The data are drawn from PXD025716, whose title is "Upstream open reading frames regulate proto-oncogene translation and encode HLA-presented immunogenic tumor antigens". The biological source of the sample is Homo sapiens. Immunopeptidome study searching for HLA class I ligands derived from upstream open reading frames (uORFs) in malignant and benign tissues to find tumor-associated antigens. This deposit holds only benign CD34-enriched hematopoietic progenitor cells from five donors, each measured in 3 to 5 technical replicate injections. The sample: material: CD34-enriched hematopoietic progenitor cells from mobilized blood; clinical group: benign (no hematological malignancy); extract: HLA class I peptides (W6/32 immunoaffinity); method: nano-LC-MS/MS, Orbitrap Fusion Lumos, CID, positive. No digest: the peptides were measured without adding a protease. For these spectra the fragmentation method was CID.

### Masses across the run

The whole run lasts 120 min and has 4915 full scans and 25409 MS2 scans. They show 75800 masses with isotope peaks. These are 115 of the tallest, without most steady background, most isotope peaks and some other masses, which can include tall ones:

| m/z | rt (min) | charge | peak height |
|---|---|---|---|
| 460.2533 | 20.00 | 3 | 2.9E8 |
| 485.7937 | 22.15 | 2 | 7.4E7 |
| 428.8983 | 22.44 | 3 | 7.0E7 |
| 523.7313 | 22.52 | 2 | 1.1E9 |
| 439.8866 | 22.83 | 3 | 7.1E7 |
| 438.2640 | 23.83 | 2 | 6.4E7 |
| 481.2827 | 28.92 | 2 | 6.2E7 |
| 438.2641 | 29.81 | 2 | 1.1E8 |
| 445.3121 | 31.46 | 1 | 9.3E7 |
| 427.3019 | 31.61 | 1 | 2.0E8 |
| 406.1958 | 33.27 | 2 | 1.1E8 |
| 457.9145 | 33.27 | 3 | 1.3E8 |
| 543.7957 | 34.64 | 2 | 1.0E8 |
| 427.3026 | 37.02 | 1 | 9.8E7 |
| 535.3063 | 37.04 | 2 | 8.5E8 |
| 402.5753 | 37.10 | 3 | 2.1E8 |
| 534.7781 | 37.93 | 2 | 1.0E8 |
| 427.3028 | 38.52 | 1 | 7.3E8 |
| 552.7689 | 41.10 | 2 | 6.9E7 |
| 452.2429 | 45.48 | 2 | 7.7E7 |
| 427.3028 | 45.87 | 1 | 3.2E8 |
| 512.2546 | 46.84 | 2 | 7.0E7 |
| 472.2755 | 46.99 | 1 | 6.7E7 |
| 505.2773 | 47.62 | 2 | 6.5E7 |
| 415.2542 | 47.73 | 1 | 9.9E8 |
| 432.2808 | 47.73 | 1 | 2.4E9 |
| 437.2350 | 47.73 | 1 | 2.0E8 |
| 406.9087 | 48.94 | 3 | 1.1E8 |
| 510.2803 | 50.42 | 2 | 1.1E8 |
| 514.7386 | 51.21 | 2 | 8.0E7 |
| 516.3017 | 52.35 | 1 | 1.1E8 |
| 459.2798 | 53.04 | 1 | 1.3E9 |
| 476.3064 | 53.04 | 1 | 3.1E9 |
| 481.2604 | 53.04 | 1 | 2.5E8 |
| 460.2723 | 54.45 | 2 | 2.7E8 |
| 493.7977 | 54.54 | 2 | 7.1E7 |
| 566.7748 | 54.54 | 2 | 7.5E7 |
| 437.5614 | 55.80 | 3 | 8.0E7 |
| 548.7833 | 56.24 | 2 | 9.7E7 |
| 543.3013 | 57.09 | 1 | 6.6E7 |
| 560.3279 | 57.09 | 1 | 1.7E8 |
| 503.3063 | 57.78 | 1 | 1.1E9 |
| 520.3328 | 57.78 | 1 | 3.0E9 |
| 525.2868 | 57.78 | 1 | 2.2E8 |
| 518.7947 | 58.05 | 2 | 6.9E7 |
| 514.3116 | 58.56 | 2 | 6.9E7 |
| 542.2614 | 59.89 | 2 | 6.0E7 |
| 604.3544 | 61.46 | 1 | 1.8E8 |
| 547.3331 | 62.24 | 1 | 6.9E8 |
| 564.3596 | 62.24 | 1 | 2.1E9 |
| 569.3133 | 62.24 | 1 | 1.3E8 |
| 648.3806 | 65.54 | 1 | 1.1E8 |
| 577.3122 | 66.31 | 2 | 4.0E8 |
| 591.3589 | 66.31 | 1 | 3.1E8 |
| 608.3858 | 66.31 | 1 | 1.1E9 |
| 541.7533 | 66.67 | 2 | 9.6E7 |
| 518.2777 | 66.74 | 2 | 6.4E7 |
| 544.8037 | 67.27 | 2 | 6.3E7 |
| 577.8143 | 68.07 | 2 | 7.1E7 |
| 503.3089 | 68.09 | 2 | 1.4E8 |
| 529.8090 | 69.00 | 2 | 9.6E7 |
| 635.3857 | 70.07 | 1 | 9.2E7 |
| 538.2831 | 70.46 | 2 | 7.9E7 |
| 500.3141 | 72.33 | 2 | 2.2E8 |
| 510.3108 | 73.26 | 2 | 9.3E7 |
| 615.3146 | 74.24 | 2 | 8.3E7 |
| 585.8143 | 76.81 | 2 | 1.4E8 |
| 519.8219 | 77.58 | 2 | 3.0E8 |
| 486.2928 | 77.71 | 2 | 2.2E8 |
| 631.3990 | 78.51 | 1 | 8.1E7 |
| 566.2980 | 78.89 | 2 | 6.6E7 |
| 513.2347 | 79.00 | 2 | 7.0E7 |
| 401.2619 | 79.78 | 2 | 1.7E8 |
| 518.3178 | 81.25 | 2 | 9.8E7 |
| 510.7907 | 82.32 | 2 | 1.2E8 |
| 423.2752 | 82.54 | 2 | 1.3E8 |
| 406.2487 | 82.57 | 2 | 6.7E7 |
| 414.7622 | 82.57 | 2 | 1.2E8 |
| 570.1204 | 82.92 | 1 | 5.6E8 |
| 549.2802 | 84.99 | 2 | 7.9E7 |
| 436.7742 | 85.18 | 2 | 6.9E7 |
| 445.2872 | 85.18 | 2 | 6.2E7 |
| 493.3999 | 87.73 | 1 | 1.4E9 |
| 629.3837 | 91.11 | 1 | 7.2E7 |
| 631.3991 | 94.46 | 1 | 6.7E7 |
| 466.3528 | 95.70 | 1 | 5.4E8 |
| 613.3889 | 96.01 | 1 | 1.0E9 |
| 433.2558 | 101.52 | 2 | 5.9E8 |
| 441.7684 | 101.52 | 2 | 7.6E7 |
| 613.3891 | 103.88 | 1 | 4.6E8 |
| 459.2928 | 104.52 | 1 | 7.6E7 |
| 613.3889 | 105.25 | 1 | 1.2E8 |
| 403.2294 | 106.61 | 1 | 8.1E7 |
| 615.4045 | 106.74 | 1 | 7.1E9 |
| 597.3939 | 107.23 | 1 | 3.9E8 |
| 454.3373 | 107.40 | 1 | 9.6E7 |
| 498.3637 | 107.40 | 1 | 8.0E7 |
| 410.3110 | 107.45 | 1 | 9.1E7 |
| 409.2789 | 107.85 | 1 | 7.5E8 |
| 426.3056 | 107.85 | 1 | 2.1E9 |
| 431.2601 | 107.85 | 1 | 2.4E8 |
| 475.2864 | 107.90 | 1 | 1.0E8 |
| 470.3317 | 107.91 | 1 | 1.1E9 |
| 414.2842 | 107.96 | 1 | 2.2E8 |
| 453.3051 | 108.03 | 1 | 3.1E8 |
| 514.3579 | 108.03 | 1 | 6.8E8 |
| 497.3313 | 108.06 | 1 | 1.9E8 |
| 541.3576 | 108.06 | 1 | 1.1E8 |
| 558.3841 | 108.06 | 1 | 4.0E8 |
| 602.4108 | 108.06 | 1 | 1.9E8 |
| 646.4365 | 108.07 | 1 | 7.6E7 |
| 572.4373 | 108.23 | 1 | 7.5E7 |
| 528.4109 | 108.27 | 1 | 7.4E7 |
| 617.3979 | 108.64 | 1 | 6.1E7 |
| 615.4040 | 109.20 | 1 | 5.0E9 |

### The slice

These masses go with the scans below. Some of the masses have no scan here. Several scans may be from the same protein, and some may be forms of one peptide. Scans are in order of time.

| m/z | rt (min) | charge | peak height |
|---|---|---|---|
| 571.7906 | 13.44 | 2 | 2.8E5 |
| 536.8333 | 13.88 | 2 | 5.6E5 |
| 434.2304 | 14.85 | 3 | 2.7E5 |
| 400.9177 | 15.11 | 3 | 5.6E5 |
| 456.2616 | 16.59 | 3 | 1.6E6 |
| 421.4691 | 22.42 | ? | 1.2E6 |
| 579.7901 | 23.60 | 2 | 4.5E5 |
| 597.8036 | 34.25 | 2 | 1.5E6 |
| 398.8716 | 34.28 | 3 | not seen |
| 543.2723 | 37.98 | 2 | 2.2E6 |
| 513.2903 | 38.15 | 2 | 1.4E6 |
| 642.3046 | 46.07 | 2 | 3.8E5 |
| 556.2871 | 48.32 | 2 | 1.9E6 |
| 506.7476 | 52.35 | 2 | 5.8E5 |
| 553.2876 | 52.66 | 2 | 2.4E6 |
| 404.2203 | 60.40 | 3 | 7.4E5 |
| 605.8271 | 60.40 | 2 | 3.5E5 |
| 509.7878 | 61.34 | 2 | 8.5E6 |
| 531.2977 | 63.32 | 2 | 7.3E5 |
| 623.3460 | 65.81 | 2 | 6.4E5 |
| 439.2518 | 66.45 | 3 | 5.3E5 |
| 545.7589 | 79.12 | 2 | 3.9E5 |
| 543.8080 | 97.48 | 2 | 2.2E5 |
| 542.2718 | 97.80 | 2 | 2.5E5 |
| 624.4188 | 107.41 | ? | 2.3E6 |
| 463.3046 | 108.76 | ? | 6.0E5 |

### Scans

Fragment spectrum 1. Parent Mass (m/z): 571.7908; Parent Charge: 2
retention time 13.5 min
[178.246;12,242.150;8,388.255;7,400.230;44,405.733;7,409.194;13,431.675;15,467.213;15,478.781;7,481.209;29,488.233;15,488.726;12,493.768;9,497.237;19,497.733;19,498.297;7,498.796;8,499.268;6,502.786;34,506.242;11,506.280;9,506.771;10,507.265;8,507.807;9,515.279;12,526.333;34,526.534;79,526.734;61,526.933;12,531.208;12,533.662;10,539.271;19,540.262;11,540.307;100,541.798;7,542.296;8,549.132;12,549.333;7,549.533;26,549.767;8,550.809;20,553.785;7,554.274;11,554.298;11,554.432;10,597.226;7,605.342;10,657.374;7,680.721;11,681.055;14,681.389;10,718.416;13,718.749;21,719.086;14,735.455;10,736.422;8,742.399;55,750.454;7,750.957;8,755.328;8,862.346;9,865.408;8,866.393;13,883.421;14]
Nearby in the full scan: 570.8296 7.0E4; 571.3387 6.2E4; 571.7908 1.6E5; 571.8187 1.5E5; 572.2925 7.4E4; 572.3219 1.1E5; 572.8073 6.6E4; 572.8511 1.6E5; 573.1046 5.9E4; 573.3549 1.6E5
Sequences that fit:
1. QRDSHMKQL, probability 90%
From: Nuclear receptor-binding factor 2 (NRBF2, Q96F24)
Annotated peaks:
  242.15 y2-H2O
  388.26 y3
  497.24 b8-H2O++
  497.73 b8-NH3++
  506.24 b8++
  755.33 b6
  865.41 b7-H2O
  866.39 b7-NH3
  883.42 b7

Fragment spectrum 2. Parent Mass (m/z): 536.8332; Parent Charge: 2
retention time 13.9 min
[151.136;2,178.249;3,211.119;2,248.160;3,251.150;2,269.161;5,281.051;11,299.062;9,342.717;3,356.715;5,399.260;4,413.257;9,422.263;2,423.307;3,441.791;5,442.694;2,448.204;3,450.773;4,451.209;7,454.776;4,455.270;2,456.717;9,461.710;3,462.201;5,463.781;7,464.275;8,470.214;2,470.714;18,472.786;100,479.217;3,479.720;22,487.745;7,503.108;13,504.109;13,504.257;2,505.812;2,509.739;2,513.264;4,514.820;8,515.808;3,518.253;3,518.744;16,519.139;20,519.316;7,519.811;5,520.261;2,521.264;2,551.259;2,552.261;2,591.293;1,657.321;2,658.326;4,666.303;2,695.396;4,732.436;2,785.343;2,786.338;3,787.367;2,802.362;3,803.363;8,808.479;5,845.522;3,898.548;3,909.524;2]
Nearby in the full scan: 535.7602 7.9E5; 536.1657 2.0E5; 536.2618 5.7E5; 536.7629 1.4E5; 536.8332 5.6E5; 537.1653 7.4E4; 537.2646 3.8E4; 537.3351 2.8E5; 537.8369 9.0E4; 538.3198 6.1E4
Sequences that fit:
1. RRITNAITK, probability 90%
From: DNA polymerase theta (POLQ, O75417)
Annotated peaks:
  248.16 y2
  356.72 b6++
  413.26 b7++
  454.78 b8-H2O++
  455.27 b8-NH3++
  463.78 b8++
  695.40 b6-NH3
  808.48 b7-NH3
  898.55 y8-H2O
  909.52 b8-NH3
Probably co-isolated: GLNEHNHHL [z=2] - y2 269.16, y4 520.26, b5 551.26, y5 657.32, b7 802.36

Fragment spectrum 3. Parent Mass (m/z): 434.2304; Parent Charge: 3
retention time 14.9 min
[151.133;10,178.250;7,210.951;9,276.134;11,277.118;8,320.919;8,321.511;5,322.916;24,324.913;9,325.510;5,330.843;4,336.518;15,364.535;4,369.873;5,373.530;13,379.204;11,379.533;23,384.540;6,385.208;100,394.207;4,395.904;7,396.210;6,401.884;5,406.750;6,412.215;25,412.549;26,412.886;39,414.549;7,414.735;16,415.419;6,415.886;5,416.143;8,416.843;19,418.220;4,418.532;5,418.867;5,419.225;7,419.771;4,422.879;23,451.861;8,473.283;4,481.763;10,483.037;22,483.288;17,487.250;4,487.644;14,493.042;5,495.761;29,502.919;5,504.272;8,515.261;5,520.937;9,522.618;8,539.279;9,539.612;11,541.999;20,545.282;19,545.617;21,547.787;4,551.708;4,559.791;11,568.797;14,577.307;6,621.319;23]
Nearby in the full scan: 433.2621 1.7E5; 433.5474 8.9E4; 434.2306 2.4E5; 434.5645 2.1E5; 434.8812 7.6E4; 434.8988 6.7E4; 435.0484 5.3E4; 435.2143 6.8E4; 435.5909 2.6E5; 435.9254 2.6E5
Sequences that fit:
1. RRWQSRHQF, probability 60%
2. other, probability 40%
From: Centrosomal AT-AC splicing factor (CENATAC, Q86UT8), if the peptide is right
Annotated peaks:
  276.13 y2-H2O
  277.12 y2-NH3
  495.76 b7-NH3++
  504.27 b7++
  559.79 b8-NH3++

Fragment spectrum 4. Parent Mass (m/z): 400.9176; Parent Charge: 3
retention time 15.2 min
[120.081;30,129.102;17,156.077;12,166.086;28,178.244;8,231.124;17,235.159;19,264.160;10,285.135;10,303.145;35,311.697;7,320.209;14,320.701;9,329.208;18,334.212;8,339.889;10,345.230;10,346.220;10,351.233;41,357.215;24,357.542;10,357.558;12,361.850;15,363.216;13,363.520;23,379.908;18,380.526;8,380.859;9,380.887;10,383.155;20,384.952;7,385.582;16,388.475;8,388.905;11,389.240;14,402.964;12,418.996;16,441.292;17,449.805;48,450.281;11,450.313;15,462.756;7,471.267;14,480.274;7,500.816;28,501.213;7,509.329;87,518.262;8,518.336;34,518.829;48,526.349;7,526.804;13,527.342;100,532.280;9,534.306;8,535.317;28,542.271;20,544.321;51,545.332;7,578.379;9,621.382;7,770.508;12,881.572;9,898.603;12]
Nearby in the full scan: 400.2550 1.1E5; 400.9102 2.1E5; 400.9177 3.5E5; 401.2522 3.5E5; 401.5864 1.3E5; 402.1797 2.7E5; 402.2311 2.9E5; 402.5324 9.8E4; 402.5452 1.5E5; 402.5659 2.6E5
Sequences that fit:
1. KRMKIIKHF, probability 99%
From: Rap guanine nucleotide exchange factor 6 (RAPGEF6, Q8TEU7) (or a close relative)
Annotated peaks:
  120.08 immonium F
  166.09 y1
  264.16 b4-NH3++
  285.14 y2-H2O
  303.15 y2
  320.21 b5-H2O++
  320.70 b5-NH3++
  329.21 y5++
  441.29 b7-NH3++
  449.81 b7++
  509.33 b8-H2O++
  518.34 b8++
  544.32 y4
  770.51 b6
  881.57 b7-NH3
  898.60 b7

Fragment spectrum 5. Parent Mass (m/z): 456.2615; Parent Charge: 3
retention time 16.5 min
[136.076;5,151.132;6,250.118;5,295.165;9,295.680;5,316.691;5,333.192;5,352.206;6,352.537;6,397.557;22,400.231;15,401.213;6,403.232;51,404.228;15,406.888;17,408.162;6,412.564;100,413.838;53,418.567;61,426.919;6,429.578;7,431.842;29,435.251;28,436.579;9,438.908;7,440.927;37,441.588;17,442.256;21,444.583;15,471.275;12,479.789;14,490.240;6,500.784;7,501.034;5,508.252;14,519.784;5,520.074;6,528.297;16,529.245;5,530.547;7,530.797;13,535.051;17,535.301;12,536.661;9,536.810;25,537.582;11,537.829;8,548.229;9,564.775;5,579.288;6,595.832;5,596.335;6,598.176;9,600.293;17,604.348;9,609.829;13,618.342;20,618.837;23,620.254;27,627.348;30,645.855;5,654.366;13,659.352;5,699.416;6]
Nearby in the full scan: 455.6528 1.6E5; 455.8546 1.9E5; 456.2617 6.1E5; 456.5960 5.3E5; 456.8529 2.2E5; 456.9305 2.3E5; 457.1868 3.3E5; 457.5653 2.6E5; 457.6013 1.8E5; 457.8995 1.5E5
Sequences that fit: no confident match
Several fragments fit a peptide of similar m/z: FGKAPGTPH [z=2] - b3 333.19, b4 404.23, y5 508.25, y6 579.29, b7 659.35

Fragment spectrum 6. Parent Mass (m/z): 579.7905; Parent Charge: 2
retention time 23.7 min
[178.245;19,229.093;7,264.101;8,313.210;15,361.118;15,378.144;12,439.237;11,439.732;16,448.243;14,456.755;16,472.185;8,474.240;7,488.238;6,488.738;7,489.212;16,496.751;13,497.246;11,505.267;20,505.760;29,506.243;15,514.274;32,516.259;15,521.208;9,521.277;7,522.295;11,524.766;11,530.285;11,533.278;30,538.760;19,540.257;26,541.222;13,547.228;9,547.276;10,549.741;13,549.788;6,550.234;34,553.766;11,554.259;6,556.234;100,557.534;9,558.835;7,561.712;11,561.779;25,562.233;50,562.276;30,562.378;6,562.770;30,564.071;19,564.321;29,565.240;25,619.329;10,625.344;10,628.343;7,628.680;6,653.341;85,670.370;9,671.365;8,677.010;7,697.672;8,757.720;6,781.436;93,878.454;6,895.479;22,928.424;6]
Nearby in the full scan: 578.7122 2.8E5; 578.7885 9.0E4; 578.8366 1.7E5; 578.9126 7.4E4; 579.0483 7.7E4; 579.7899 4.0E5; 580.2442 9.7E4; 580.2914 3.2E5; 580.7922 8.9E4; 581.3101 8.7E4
Sequences that fit:
1. GRYYLKNNM, probability 99%
From: Rap guanine nucleotide exchange factor 6 (RAPGEF6, Q8TEU7) (or a close relative)
Annotated peaks:
  264.10 y2
  361.12 y3-NH3
  378.14 y3
  439.24 b7-H2O++
  439.73 b7-NH3++
  448.24 b7++
  489.21 y4-NH3
  496.75 b8-NH3++
  505.27 b8++
  506.24 y4
  540.26 b4
  619.33 y5
  625.34 a5
  653.34 b5
  781.44 b6
  878.45 b7-NH3
  895.48 b7
  928.42 y7-NH3

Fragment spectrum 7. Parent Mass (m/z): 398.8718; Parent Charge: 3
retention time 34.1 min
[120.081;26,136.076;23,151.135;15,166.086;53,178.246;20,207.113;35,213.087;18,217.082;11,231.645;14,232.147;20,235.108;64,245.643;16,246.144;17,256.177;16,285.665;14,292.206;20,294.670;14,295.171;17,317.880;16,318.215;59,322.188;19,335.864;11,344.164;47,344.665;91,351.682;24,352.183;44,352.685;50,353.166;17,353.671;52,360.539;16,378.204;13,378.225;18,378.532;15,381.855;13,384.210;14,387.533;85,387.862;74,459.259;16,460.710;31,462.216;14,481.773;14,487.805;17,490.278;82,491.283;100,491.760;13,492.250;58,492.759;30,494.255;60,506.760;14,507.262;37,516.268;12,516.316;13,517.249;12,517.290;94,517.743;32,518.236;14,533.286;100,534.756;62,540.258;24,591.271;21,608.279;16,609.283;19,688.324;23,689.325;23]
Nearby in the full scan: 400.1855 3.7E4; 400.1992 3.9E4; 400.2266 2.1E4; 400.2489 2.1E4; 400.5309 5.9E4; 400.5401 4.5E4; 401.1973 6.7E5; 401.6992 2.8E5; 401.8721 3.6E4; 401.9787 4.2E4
Sequences that fit:
1. VRFSPDGNRF, probability 99%
From: WD repeat-containing protein 1 (WDR1, O75083)
Annotated peaks:
  120.08 b2-NH3++
  166.09 y1
  245.64 b4++
  256.18 b2
  322.19 y2
  344.16 y6-H2O++
  351.68 b6++
  353.17 y6++
  490.28 b4
  608.28 y5

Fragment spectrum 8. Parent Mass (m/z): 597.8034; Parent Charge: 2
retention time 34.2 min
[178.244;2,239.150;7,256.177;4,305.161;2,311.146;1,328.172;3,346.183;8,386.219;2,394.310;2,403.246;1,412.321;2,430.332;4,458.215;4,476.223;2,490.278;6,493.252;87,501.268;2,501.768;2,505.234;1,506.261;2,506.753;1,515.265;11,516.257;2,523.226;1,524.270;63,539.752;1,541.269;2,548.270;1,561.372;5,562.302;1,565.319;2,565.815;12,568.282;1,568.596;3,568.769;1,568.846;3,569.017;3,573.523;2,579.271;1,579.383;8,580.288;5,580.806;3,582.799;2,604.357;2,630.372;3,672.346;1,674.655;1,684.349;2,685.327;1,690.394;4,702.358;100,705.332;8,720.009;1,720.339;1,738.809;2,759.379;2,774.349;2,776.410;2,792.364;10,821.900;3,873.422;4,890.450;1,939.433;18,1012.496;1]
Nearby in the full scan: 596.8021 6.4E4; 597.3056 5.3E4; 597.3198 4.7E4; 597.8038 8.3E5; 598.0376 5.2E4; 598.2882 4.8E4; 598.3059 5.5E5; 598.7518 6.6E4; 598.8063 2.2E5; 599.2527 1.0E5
Sequences that fit:
1. VRFSPDGNRF, probability 99%
From: WD repeat-containing protein 1 (WDR1, O75083)
Annotated peaks:
  239.15 b2-NH3
  256.18 b2
  305.16 y2-NH3
  328.17 int. GNR
  386.22 b3-NH3
  403.25 b3
  476.22 y4-NH3
  490.28 b4
  493.25 y4
  506.26 b9-H2O++
  506.75 b9-NH3++
  515.27 b9++
  539.75 y9-NH3++
  548.27 y9++
  684.35 b6-H2O
  685.33 b6-NH3
  702.36 b6
  705.33 y6
  759.38 b7
  774.35 y7-H2O
  792.36 y7
  873.42 b8
  939.43 y8
  1012.50 b9-NH3

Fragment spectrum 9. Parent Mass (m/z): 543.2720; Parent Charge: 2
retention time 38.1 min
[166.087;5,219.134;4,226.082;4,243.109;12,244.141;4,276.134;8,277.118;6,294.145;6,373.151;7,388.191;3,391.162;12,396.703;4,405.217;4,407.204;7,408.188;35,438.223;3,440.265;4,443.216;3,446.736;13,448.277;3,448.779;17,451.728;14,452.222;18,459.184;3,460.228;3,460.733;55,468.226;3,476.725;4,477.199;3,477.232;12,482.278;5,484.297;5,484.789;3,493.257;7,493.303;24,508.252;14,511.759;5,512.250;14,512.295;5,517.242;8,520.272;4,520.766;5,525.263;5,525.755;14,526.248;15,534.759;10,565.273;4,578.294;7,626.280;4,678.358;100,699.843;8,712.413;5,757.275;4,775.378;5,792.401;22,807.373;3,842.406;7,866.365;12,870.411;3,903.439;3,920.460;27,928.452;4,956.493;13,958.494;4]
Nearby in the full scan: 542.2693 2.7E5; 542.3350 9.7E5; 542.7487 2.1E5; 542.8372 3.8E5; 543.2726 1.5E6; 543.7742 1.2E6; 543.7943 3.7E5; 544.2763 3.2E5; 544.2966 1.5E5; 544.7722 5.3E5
Sequences that fit:
1. SRYTGINQF, probability 99%
From: DNA polymerase theta (POLQ, O75417)
Annotated peaks:
  166.09 y1
  243.11 int. NQ
  244.14 b2
  276.13 y2-H2O
  277.12 y2-NH3
  294.15 y2
  388.19 b7-NH3++
  391.16 y3-NH3
  396.70 b7++
  407.20 b3
  408.19 y3
  451.73 b8-H2O++
  452.22 b8-NH3++
  460.73 b8++
  508.25 b4
  534.76 prec-NH3++
  565.27 b5
  578.29 y5
  678.36 b6
  775.38 b7-NH3
  792.40 b7
  842.41 y7
  903.44 b8-NH3
  920.46 b8

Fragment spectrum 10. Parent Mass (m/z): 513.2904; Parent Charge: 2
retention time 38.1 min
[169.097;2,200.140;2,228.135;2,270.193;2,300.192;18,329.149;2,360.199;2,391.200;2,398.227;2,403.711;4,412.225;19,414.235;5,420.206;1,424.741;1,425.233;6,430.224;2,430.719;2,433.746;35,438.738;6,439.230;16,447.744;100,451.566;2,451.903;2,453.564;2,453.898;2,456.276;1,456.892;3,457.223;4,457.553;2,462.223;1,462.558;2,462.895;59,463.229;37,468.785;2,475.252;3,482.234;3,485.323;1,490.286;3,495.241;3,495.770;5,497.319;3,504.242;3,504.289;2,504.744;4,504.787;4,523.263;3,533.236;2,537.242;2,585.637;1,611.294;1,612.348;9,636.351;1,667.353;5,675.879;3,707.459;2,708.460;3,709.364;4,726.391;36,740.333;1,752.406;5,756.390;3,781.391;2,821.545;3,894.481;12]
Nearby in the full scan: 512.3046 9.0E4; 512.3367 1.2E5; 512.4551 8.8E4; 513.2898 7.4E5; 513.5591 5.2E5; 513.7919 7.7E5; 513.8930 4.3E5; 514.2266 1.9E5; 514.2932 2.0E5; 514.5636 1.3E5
Sequences that fit:
1. LRNIDNPAL, probability 99%
From: WD repeat-containing protein 1 (WDR1, O75083)
Annotated peaks:
  169.10 int. PA
  200.14 int. NI-CO
  228.14 int. NI
  270.19 b2
  300.19 y3
  403.71 b7-NH3++
  412.23 b7++
  414.24 y4
  438.74 b8-H2O++
  439.23 b8-NH3++
  447.74 b8++
  497.32 b4
  504.29 prec-H2O++
  612.35 b5
  709.36 b6-NH3
  726.39 b6
  756.39 y7
  894.48 b8

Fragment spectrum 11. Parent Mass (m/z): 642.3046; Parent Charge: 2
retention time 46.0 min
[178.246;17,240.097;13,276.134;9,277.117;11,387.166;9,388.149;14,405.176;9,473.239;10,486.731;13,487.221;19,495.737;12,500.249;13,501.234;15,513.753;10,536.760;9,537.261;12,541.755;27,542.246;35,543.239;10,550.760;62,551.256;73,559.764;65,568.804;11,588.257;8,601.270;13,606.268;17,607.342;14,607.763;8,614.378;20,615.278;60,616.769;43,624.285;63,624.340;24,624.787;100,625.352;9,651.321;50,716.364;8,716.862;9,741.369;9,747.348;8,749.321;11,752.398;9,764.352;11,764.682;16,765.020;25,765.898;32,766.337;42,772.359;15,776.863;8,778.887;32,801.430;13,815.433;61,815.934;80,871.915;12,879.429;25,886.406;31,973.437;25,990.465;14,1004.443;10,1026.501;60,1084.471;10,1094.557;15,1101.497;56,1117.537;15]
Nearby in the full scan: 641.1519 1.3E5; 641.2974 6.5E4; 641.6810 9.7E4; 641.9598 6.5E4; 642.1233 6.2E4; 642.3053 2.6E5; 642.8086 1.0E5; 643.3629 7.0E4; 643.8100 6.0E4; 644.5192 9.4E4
Sequences that fit:
1. QEFLDRNSQF, probability 99%
From: Nuclear pore complex protein Nup155 (NUP155, O75694)
Annotated peaks:
  240.10 b2-H2O
  276.13 y2-H2O
  277.12 y2-NH3
  387.17 b3-H2O
  388.15 b3-NH3
  405.18 b3
  486.73 b8-H2O++
  487.22 b8-NH3++
  495.74 b8++
  500.25 b4-H2O
  501.23 b4-NH3
  513.75 y8++
  550.76 b9-H2O++
  551.26 b9-NH3++
  559.76 b9++
  615.28 b5-H2O
  651.32 y5
  749.32 y6-NH3
  772.36 b6-NH3
  879.43 y7
  886.41 b7-NH3
  973.44 b8-NH3
  990.47 b8
  1026.50 y8
  1101.50 b9-NH3

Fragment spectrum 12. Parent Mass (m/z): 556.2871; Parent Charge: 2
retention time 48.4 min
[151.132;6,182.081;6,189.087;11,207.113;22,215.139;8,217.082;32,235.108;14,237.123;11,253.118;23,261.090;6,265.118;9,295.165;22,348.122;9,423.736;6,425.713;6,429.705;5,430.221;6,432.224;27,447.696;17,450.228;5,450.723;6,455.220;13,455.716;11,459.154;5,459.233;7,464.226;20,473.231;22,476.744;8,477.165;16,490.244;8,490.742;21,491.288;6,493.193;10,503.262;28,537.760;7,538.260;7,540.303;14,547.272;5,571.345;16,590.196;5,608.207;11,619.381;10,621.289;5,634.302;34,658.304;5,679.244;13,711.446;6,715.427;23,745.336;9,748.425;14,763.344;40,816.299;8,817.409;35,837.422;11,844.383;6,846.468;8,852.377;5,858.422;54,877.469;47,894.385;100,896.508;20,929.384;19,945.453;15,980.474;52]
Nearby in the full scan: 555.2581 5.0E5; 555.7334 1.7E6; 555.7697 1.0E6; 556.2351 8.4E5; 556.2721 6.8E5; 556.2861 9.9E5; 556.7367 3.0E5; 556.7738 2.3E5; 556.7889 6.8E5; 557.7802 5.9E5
Sequences that fit:
1. SFEEKPVYI, probability 99%
From: Activating signal cointegrator 1 complex subunit 3 (ASCC3, Q8N3C0)
Annotated peaks:
  207.11 a2
  235.11 b2
  295.17 y2
  490.74 b8++
  491.29 y4
  493.19 b4
  619.38 y5
  621.29 b5
  748.43 y6
  817.41 b7
  877.47 y7
  980.47 b8
Probably co-isolated: SEMEMAHLY [z=2] - y1 182.08, b2 217.08, b3 348.12, y3 432.22, b4 477.17, y4 503.26, b5 608.21, y5 634.30, b6 679.24, y6 763.34, b7 816.30, y7 894.39, b8 929.38

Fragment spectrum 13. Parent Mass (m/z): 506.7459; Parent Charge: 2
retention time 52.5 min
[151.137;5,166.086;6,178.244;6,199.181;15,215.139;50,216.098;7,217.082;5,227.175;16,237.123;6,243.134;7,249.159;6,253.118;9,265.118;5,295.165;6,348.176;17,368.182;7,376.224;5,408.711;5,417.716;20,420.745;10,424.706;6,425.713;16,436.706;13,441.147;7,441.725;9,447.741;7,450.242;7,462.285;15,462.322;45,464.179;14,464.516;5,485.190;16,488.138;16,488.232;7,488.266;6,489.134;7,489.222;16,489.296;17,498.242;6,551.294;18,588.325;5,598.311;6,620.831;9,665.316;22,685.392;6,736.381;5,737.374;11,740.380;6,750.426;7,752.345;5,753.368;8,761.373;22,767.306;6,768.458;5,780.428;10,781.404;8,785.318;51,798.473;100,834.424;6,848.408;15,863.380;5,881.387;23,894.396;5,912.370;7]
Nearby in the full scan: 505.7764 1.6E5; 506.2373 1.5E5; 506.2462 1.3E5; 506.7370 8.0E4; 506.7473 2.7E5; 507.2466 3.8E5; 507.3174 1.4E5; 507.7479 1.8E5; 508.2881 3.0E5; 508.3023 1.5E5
Sequences that fit:
1. TYIESASEL, probability 90%
From: Polypeptide N-acetylgalactosaminyltransferase 14 (GALNT14, Q96FL9)
Annotated peaks:
  237.12 a2
  243.13 y2-H2O
  265.12 b2
  348.18 y3
  488.23 y5-H2O
  665.32 b6
  752.35 b7
  863.38 b8-H2O
  881.39 b8

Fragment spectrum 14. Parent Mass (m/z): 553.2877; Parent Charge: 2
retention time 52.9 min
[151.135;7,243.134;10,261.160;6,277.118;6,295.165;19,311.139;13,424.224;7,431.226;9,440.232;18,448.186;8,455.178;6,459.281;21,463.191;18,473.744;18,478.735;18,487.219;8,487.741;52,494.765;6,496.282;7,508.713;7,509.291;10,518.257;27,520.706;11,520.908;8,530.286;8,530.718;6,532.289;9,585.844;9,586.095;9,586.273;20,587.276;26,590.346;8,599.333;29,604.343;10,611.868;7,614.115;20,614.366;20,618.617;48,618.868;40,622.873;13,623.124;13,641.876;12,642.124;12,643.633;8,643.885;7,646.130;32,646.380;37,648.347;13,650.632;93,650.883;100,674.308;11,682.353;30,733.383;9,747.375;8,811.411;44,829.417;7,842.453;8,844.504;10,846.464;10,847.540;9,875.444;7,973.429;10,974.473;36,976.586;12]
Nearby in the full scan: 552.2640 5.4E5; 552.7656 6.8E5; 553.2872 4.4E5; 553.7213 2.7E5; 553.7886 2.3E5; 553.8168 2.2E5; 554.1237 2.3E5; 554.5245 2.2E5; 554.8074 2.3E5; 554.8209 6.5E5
Sequences that fit:
1. GRIASYYYL, probability 90%
From: Activating signal cointegrator 1 complex subunit 3 (ASCC3, Q8N3C0)
Annotated peaks:
  295.17 y2
  478.74 b8-H2O++
  487.74 b8++
  648.35 b6
  811.41 b7
  974.47 b8

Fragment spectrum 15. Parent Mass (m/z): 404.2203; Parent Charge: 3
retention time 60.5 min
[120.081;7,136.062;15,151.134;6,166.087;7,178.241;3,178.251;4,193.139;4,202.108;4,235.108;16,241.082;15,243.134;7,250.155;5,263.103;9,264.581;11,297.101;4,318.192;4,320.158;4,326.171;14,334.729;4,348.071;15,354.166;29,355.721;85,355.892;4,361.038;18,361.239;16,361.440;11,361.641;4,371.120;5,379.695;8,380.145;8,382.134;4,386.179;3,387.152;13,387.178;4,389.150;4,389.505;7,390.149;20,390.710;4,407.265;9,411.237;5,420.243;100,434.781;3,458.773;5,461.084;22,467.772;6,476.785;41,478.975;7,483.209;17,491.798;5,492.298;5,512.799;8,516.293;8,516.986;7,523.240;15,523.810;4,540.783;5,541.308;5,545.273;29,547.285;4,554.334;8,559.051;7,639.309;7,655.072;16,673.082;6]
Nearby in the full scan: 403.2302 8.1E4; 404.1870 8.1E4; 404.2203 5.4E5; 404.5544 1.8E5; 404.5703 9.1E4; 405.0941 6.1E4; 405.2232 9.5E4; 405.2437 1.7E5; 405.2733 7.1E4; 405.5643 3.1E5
Sequences that fit:
1. EEIERFFKL, probability 99%
From: Nuclear pore complex protein Nup155 (NUP155, O75694)
Annotated peaks:
  120.08 immonium F
  241.08 b2-H2O
  243.13 int. EI
  318.19 y7+++
  320.16 b5-H2O++
  354.17 b3-H2O
  355.72 y5++
  407.27 y3
  411.24 y6-H2O++
  420.24 y6++
  476.79 y7++
  483.21 b4-H2O
  541.31 y8++
  554.33 y4
  639.31 b5-H2O

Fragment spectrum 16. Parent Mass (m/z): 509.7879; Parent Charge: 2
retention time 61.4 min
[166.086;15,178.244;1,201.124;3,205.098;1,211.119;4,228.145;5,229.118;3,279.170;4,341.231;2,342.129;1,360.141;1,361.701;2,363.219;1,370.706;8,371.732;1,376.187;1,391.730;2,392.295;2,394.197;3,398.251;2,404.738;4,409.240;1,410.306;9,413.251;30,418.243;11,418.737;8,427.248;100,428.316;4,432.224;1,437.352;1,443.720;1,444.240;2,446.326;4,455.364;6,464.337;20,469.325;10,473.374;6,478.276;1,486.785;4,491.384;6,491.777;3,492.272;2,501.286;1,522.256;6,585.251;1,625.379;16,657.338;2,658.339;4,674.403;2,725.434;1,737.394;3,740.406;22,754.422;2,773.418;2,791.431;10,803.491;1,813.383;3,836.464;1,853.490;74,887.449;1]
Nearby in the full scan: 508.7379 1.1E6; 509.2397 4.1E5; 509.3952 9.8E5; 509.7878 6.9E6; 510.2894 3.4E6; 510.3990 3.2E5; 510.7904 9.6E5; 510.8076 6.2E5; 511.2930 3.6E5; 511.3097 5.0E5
Sequences that fit:
1. ARLGVQDLF, probability 99%
From: Leukocyte elastase inhibitor (SERPINB1, P30740)
Annotated peaks:
  166.09 y1
  201.12 int. DL-CO
  211.12 b2-NH3
  228.15 b2
  229.12 int. DL
  279.17 y2
  341.23 b3
  361.70 b7-H2O++
  370.71 b7++
  376.19 y3-H2O
  394.20 y3
  398.25 b4
  418.24 b8-H2O++
  418.74 b8-NH3++
  427.25 b8++
  522.26 y4
  625.38 b6
  740.41 b7
  773.42 y7-H2O
  791.43 y7
  836.46 b8-NH3
  853.49 b8
Probably co-isolated: EETPGANLW [z=2] - y1 205.10, b3 360.14, y3 432.22, b6 585.25, y6 657.34

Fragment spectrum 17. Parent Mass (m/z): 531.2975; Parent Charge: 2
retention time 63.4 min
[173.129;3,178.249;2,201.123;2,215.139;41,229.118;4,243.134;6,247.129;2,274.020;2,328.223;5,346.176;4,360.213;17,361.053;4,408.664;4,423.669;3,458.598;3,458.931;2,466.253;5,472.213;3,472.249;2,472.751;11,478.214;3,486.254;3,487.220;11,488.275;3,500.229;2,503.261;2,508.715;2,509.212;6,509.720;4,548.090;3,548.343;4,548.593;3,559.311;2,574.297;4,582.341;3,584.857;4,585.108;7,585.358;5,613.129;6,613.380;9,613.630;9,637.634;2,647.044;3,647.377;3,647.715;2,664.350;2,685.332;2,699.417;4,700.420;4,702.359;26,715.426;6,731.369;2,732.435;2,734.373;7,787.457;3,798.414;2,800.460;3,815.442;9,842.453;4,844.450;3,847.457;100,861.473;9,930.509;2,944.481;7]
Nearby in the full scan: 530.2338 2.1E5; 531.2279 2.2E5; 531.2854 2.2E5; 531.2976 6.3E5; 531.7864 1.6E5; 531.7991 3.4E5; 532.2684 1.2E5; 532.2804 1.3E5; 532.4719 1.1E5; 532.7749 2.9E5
Sequences that fit:
1. SLEKFEIPV, probability 99%
From: Fatty acid CoA ligase Acsl3 (ACSL3, O95573)
Annotated peaks:
  173.13 a2
  201.12 b2
  215.14 y2
  243.13 int. LE
  328.22 y3
  732.44 y6
  734.37 b6
  844.45 y7-NH3
  847.46 b7
  861.47 y7
Probably co-isolated: FLNQAQIEV [z=2] - y2 247.13, y3 360.21, y4 488.28, b4 503.26, y5 559.31, b5 574.30, b6 702.36, b7 815.44, b8 944.48

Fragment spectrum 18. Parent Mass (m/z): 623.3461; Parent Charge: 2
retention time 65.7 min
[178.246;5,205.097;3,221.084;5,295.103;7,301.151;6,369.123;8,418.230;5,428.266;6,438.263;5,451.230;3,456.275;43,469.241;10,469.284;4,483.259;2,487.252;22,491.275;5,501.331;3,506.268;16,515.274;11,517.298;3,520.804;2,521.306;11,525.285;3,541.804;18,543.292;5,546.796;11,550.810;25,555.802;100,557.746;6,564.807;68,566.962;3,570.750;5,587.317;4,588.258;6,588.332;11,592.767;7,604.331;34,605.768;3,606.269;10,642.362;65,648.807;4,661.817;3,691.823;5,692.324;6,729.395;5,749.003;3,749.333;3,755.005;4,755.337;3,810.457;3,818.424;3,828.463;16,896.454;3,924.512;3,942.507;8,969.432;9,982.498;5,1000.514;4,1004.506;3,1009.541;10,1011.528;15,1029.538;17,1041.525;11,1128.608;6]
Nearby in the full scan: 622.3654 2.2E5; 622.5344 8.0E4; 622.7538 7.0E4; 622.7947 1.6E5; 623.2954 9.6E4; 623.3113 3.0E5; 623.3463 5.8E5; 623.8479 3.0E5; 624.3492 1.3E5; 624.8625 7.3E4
Sequences that fit:
1. KIWDVSVNSVV, probability 99%
From: WD repeat-containing protein 1 (WDR1, O75083)
Annotated peaks:
  301.15 int. SVN
  418.23 y4
  428.27 b3
  506.27 b9-H2O++
  515.27 b9++
  517.30 y5
  525.29 b4-H2O
  543.29 b4
  555.80 b10-H2O++
  564.81 b10++
  604.33 y6
  642.36 b5
  729.40 b6
  810.46 b7-H2O
  818.42 y8
  828.46 b7
  942.51 b8
  1004.51 y9
  1011.53 b9-H2O
  1029.54 b9
  1128.61 b10

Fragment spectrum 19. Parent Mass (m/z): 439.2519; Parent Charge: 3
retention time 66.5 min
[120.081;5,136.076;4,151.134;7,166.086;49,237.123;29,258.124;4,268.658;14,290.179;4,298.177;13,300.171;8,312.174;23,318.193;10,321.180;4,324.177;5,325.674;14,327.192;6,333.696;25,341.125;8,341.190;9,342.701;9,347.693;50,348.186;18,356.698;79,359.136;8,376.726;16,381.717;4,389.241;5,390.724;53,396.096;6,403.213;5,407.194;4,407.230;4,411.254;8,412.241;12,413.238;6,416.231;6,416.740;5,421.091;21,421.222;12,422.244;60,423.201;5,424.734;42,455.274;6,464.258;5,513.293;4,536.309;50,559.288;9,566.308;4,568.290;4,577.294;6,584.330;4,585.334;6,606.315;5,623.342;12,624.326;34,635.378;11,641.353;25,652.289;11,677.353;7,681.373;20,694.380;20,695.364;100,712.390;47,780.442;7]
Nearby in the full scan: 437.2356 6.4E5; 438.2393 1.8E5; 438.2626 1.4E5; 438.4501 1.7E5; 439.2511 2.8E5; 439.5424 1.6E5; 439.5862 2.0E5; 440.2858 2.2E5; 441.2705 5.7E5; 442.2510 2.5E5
Sequences that fit:
1. TRFYLVFEKL, probability 90%
From: MAP kinase-interacting serine/threonine-protein kinase 1 (MKNK1, Q9BUB5)
Annotated peaks:
  120.08 immonium F
  136.08 immonium Y
  268.66 y4++
  318.19 y5++
  341.19 b5++
  381.72 b6-H2O++
  389.24 y3
  390.72 b6++
  464.26 b7++
  536.31 y4
  568.29 b4
  635.38 y5
  681.37 b5
  780.44 b6

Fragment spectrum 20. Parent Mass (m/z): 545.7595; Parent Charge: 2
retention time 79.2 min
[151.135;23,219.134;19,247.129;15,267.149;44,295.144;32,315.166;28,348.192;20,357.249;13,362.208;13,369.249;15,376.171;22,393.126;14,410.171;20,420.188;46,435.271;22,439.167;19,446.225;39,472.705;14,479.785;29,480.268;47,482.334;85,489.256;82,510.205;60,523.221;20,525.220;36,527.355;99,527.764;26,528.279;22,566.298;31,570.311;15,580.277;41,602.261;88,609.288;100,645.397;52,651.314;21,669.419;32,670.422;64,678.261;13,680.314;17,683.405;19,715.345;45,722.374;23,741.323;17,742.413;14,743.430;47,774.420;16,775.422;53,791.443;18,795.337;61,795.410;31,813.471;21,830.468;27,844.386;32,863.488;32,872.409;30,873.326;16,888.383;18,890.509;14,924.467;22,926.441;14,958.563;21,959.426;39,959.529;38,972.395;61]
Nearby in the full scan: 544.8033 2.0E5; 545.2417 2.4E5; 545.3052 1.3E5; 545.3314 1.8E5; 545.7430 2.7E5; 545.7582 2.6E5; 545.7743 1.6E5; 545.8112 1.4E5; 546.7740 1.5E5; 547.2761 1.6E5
Sequences that fit:
1. FAYGYIEDL, probability 90%
From: Leukocyte elastase inhibitor (SERPINB1, P30740)
Annotated peaks:
  247.13 y2
  376.17 y3
  489.26 y4
  602.26 b5
  715.35 b6
  844.39 b7
  872.41 y7
Probably co-isolated: ALALIYNEAL [z=2] - b4 369.25, y4 446.23, b5 482.33, y5 609.29, b6 645.40, y6 722.37

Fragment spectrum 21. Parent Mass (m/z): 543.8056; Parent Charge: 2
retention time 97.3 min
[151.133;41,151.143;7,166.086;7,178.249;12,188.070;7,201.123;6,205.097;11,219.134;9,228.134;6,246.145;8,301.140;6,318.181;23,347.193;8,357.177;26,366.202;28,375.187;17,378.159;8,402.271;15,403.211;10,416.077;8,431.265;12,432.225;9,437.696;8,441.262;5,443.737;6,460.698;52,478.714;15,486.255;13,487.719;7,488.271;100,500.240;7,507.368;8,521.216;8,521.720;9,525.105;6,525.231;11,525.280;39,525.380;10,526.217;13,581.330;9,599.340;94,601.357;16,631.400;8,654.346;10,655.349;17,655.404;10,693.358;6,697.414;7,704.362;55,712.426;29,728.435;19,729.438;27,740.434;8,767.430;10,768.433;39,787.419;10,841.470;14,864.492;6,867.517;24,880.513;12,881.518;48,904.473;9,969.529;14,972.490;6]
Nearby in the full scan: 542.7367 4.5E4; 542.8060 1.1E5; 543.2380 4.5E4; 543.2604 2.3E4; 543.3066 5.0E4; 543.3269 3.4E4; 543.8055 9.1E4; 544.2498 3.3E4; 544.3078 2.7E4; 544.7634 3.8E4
Sequences that fit:
1. SLVDALLEQV, probability 99%
From: TNFAIP3-interacting protein 2 (TNIP2, Q8NFZ5)
Annotated peaks:
  201.12 b2
  228.13 y2-H2O
  246.15 y2
  357.18 y3-H2O
  375.19 y3
  486.26 b5
  488.27 y4
  581.33 b6-H2O
  599.34 b6
  601.36 y5
  712.43 b7
  787.42 y7
  841.47 b8
  969.53 b9
Probably co-isolated: NEIPSLILW [z=2] - y1 205.10, y2 318.18, y3 431.27, b6 654.35, y6 728.44, b7 767.43, b8 880.51

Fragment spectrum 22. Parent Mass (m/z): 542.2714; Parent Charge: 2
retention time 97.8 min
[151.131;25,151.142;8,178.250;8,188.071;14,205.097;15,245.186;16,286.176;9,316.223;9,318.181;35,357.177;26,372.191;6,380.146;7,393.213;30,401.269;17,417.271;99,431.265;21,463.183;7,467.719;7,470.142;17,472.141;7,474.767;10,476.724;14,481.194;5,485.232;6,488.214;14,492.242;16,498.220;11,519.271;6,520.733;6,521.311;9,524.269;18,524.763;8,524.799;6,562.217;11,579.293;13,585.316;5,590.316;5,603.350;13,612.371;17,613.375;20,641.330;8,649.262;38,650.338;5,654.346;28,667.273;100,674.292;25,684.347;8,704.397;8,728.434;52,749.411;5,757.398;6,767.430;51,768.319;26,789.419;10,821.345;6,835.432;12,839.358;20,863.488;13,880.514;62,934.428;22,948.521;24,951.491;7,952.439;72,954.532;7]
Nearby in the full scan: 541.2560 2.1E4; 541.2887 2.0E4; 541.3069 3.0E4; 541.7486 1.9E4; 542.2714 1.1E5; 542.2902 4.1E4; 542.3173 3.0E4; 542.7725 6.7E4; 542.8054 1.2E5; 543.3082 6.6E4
Sequences that fit:
1. DYTTWTALL, probability 99%
From: Sperm-associated antigen 5 (SPAG5, Q96R06)
Annotated peaks:
  245.19 y2
  286.18 int. TAL
  316.22 y3
  380.15 b3
  417.27 y4
  463.18 b4-H2O
  481.19 b4
  603.35 y5
  649.26 b5-H2O
  667.27 b5
  704.40 y6
  768.32 b6
  821.35 b7-H2O
  839.36 b7
  934.43 b8-H2O
  952.44 b8
Probably co-isolated: NEIPSLILW [z=2] - y1 205.10, y2 318.18, b3 357.18, y3 431.27, b6 654.35, y6 728.43, b7 767.43, b8 880.51

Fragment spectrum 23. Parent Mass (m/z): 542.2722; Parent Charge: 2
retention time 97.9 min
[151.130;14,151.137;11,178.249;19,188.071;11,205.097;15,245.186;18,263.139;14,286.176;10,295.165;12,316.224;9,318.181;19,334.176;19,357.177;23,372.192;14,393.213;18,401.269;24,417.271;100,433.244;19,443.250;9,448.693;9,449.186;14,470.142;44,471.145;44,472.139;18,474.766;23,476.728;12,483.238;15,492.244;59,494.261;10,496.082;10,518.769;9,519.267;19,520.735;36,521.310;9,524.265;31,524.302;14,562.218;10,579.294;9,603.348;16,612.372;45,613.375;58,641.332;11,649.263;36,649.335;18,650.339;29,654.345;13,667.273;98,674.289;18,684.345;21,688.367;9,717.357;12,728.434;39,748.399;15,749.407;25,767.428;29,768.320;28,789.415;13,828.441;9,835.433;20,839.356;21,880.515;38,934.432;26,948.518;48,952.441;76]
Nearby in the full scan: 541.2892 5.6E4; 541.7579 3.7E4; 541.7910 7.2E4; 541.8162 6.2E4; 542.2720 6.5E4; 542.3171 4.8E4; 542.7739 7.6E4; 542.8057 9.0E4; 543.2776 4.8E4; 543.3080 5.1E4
Same precursor as scan 22 and at about the same time. The peaks in common include scan 22's b5, b6, b7, b8, y2, y3, y4 and y5.
Sequences that fit:
1. DYTTWTALL, probability 99%
From: Sperm-associated antigen 5 (SPAG5, Q96R06)
Annotated peaks:
  245.19 y2
  286.18 int. TAL
  316.22 y3
  417.27 y4
  603.35 y5
  649.26 b5-H2O
  667.27 b5
  768.32 b6
  839.36 b7
  934.43 b8-H2O
  952.44 b8
Probably co-isolated: NEIPSLILW [z=2] - y1 205.10, y2 318.18, b3 357.18, b6 654.35, y6 728.43, b7 767.43, b8 880.52

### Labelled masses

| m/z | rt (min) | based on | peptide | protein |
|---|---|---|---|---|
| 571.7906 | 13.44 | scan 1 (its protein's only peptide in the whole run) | QRDSHMKQL | NRBF2 (rests on one peptide) |
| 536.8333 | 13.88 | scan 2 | RRITNAITK | POLQ |
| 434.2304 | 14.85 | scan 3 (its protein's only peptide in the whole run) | RRWQSRHQF (uncertain) | CENATAC, if the peptide is right (rests on one peptide) |
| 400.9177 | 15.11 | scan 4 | KRMKIIKHF | RAPGEF6 (or a close relative) |
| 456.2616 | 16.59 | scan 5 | no label | - |
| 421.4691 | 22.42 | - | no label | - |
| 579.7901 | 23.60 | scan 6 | GRYYLKNNM | RAPGEF6 (or a close relative) |
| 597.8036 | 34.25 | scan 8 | VRFSPDGNRF | WDR1 |
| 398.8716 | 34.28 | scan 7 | VRFSPDGNRF | WDR1 |
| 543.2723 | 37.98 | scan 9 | SRYTGINQF | POLQ |
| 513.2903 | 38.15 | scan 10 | LRNIDNPAL | WDR1 |
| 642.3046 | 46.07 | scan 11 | QEFLDRNSQF | NUP155 |
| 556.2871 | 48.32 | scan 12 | SFEEKPVYI | ASCC3 |
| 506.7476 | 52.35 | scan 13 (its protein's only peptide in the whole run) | TYIESASEL | GALNT14 (rests on one peptide) |
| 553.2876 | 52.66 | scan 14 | GRIASYYYL | ASCC3 |
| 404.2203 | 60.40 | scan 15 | EEIERFFKL | NUP155 |
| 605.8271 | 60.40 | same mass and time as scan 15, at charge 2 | EEIERFFKL | NUP155 |
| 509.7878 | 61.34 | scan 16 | ARLGVQDLF | SERPINB1 |
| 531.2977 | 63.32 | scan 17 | SLEKFEIPV | ACSL3 |
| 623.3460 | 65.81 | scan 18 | KIWDVSVNSVV | WDR1 |
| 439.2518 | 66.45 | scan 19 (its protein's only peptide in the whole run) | TRFYLVFEKL | MKNK1 (rests on one peptide) |
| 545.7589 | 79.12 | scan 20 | FAYGYIEDL | SERPINB1 |
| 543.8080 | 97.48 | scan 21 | SLVDALLEQV | TNIP2 |
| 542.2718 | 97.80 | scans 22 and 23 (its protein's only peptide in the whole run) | DYTTWTALL | SPAG5 (rests on one peptide) |
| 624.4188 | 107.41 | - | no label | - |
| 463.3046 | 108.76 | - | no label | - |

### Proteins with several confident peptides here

- Scans 2 and 9: 2 peptides of DNA polymerase theta (POLQ, O75417). These scans cover residues 2201-2209 and 2418-2426 of its 2590 residues.
- Scans 4 and 6: 2 peptides of Rap guanine nucleotide exchange factor 6 (RAPGEF6, Q8TEU7). These scans cover residues 826-834 and 926-934 of its 1601 residues. Each could also come from a close relative.
- Scans 7, 8, 10 and 18: 3 peptides of WD repeat-containing protein 1 (WDR1, O75083). These scans cover residues 42-50, 195-204 and 259-269 of its 606 residues.
- Scans 11 and 15: 2 peptides of Nuclear pore complex protein Nup155 (NUP155, O75694). These scans cover residues 533-541 and 718-727 of its 1391 residues.
- Scans 12 and 14: 2 peptides of Activating signal cointegrator 1 complex subunit 3 (ASCC3, Q8N3C0). These scans cover residues 452-460 and 1816-1824 of its 2202 residues.
- Scans 16 and 20: 2 peptides of Leukocyte elastase inhibitor (SERPINB1, P30740). These scans cover residues 204-212 and 289-297 of its 379 residues.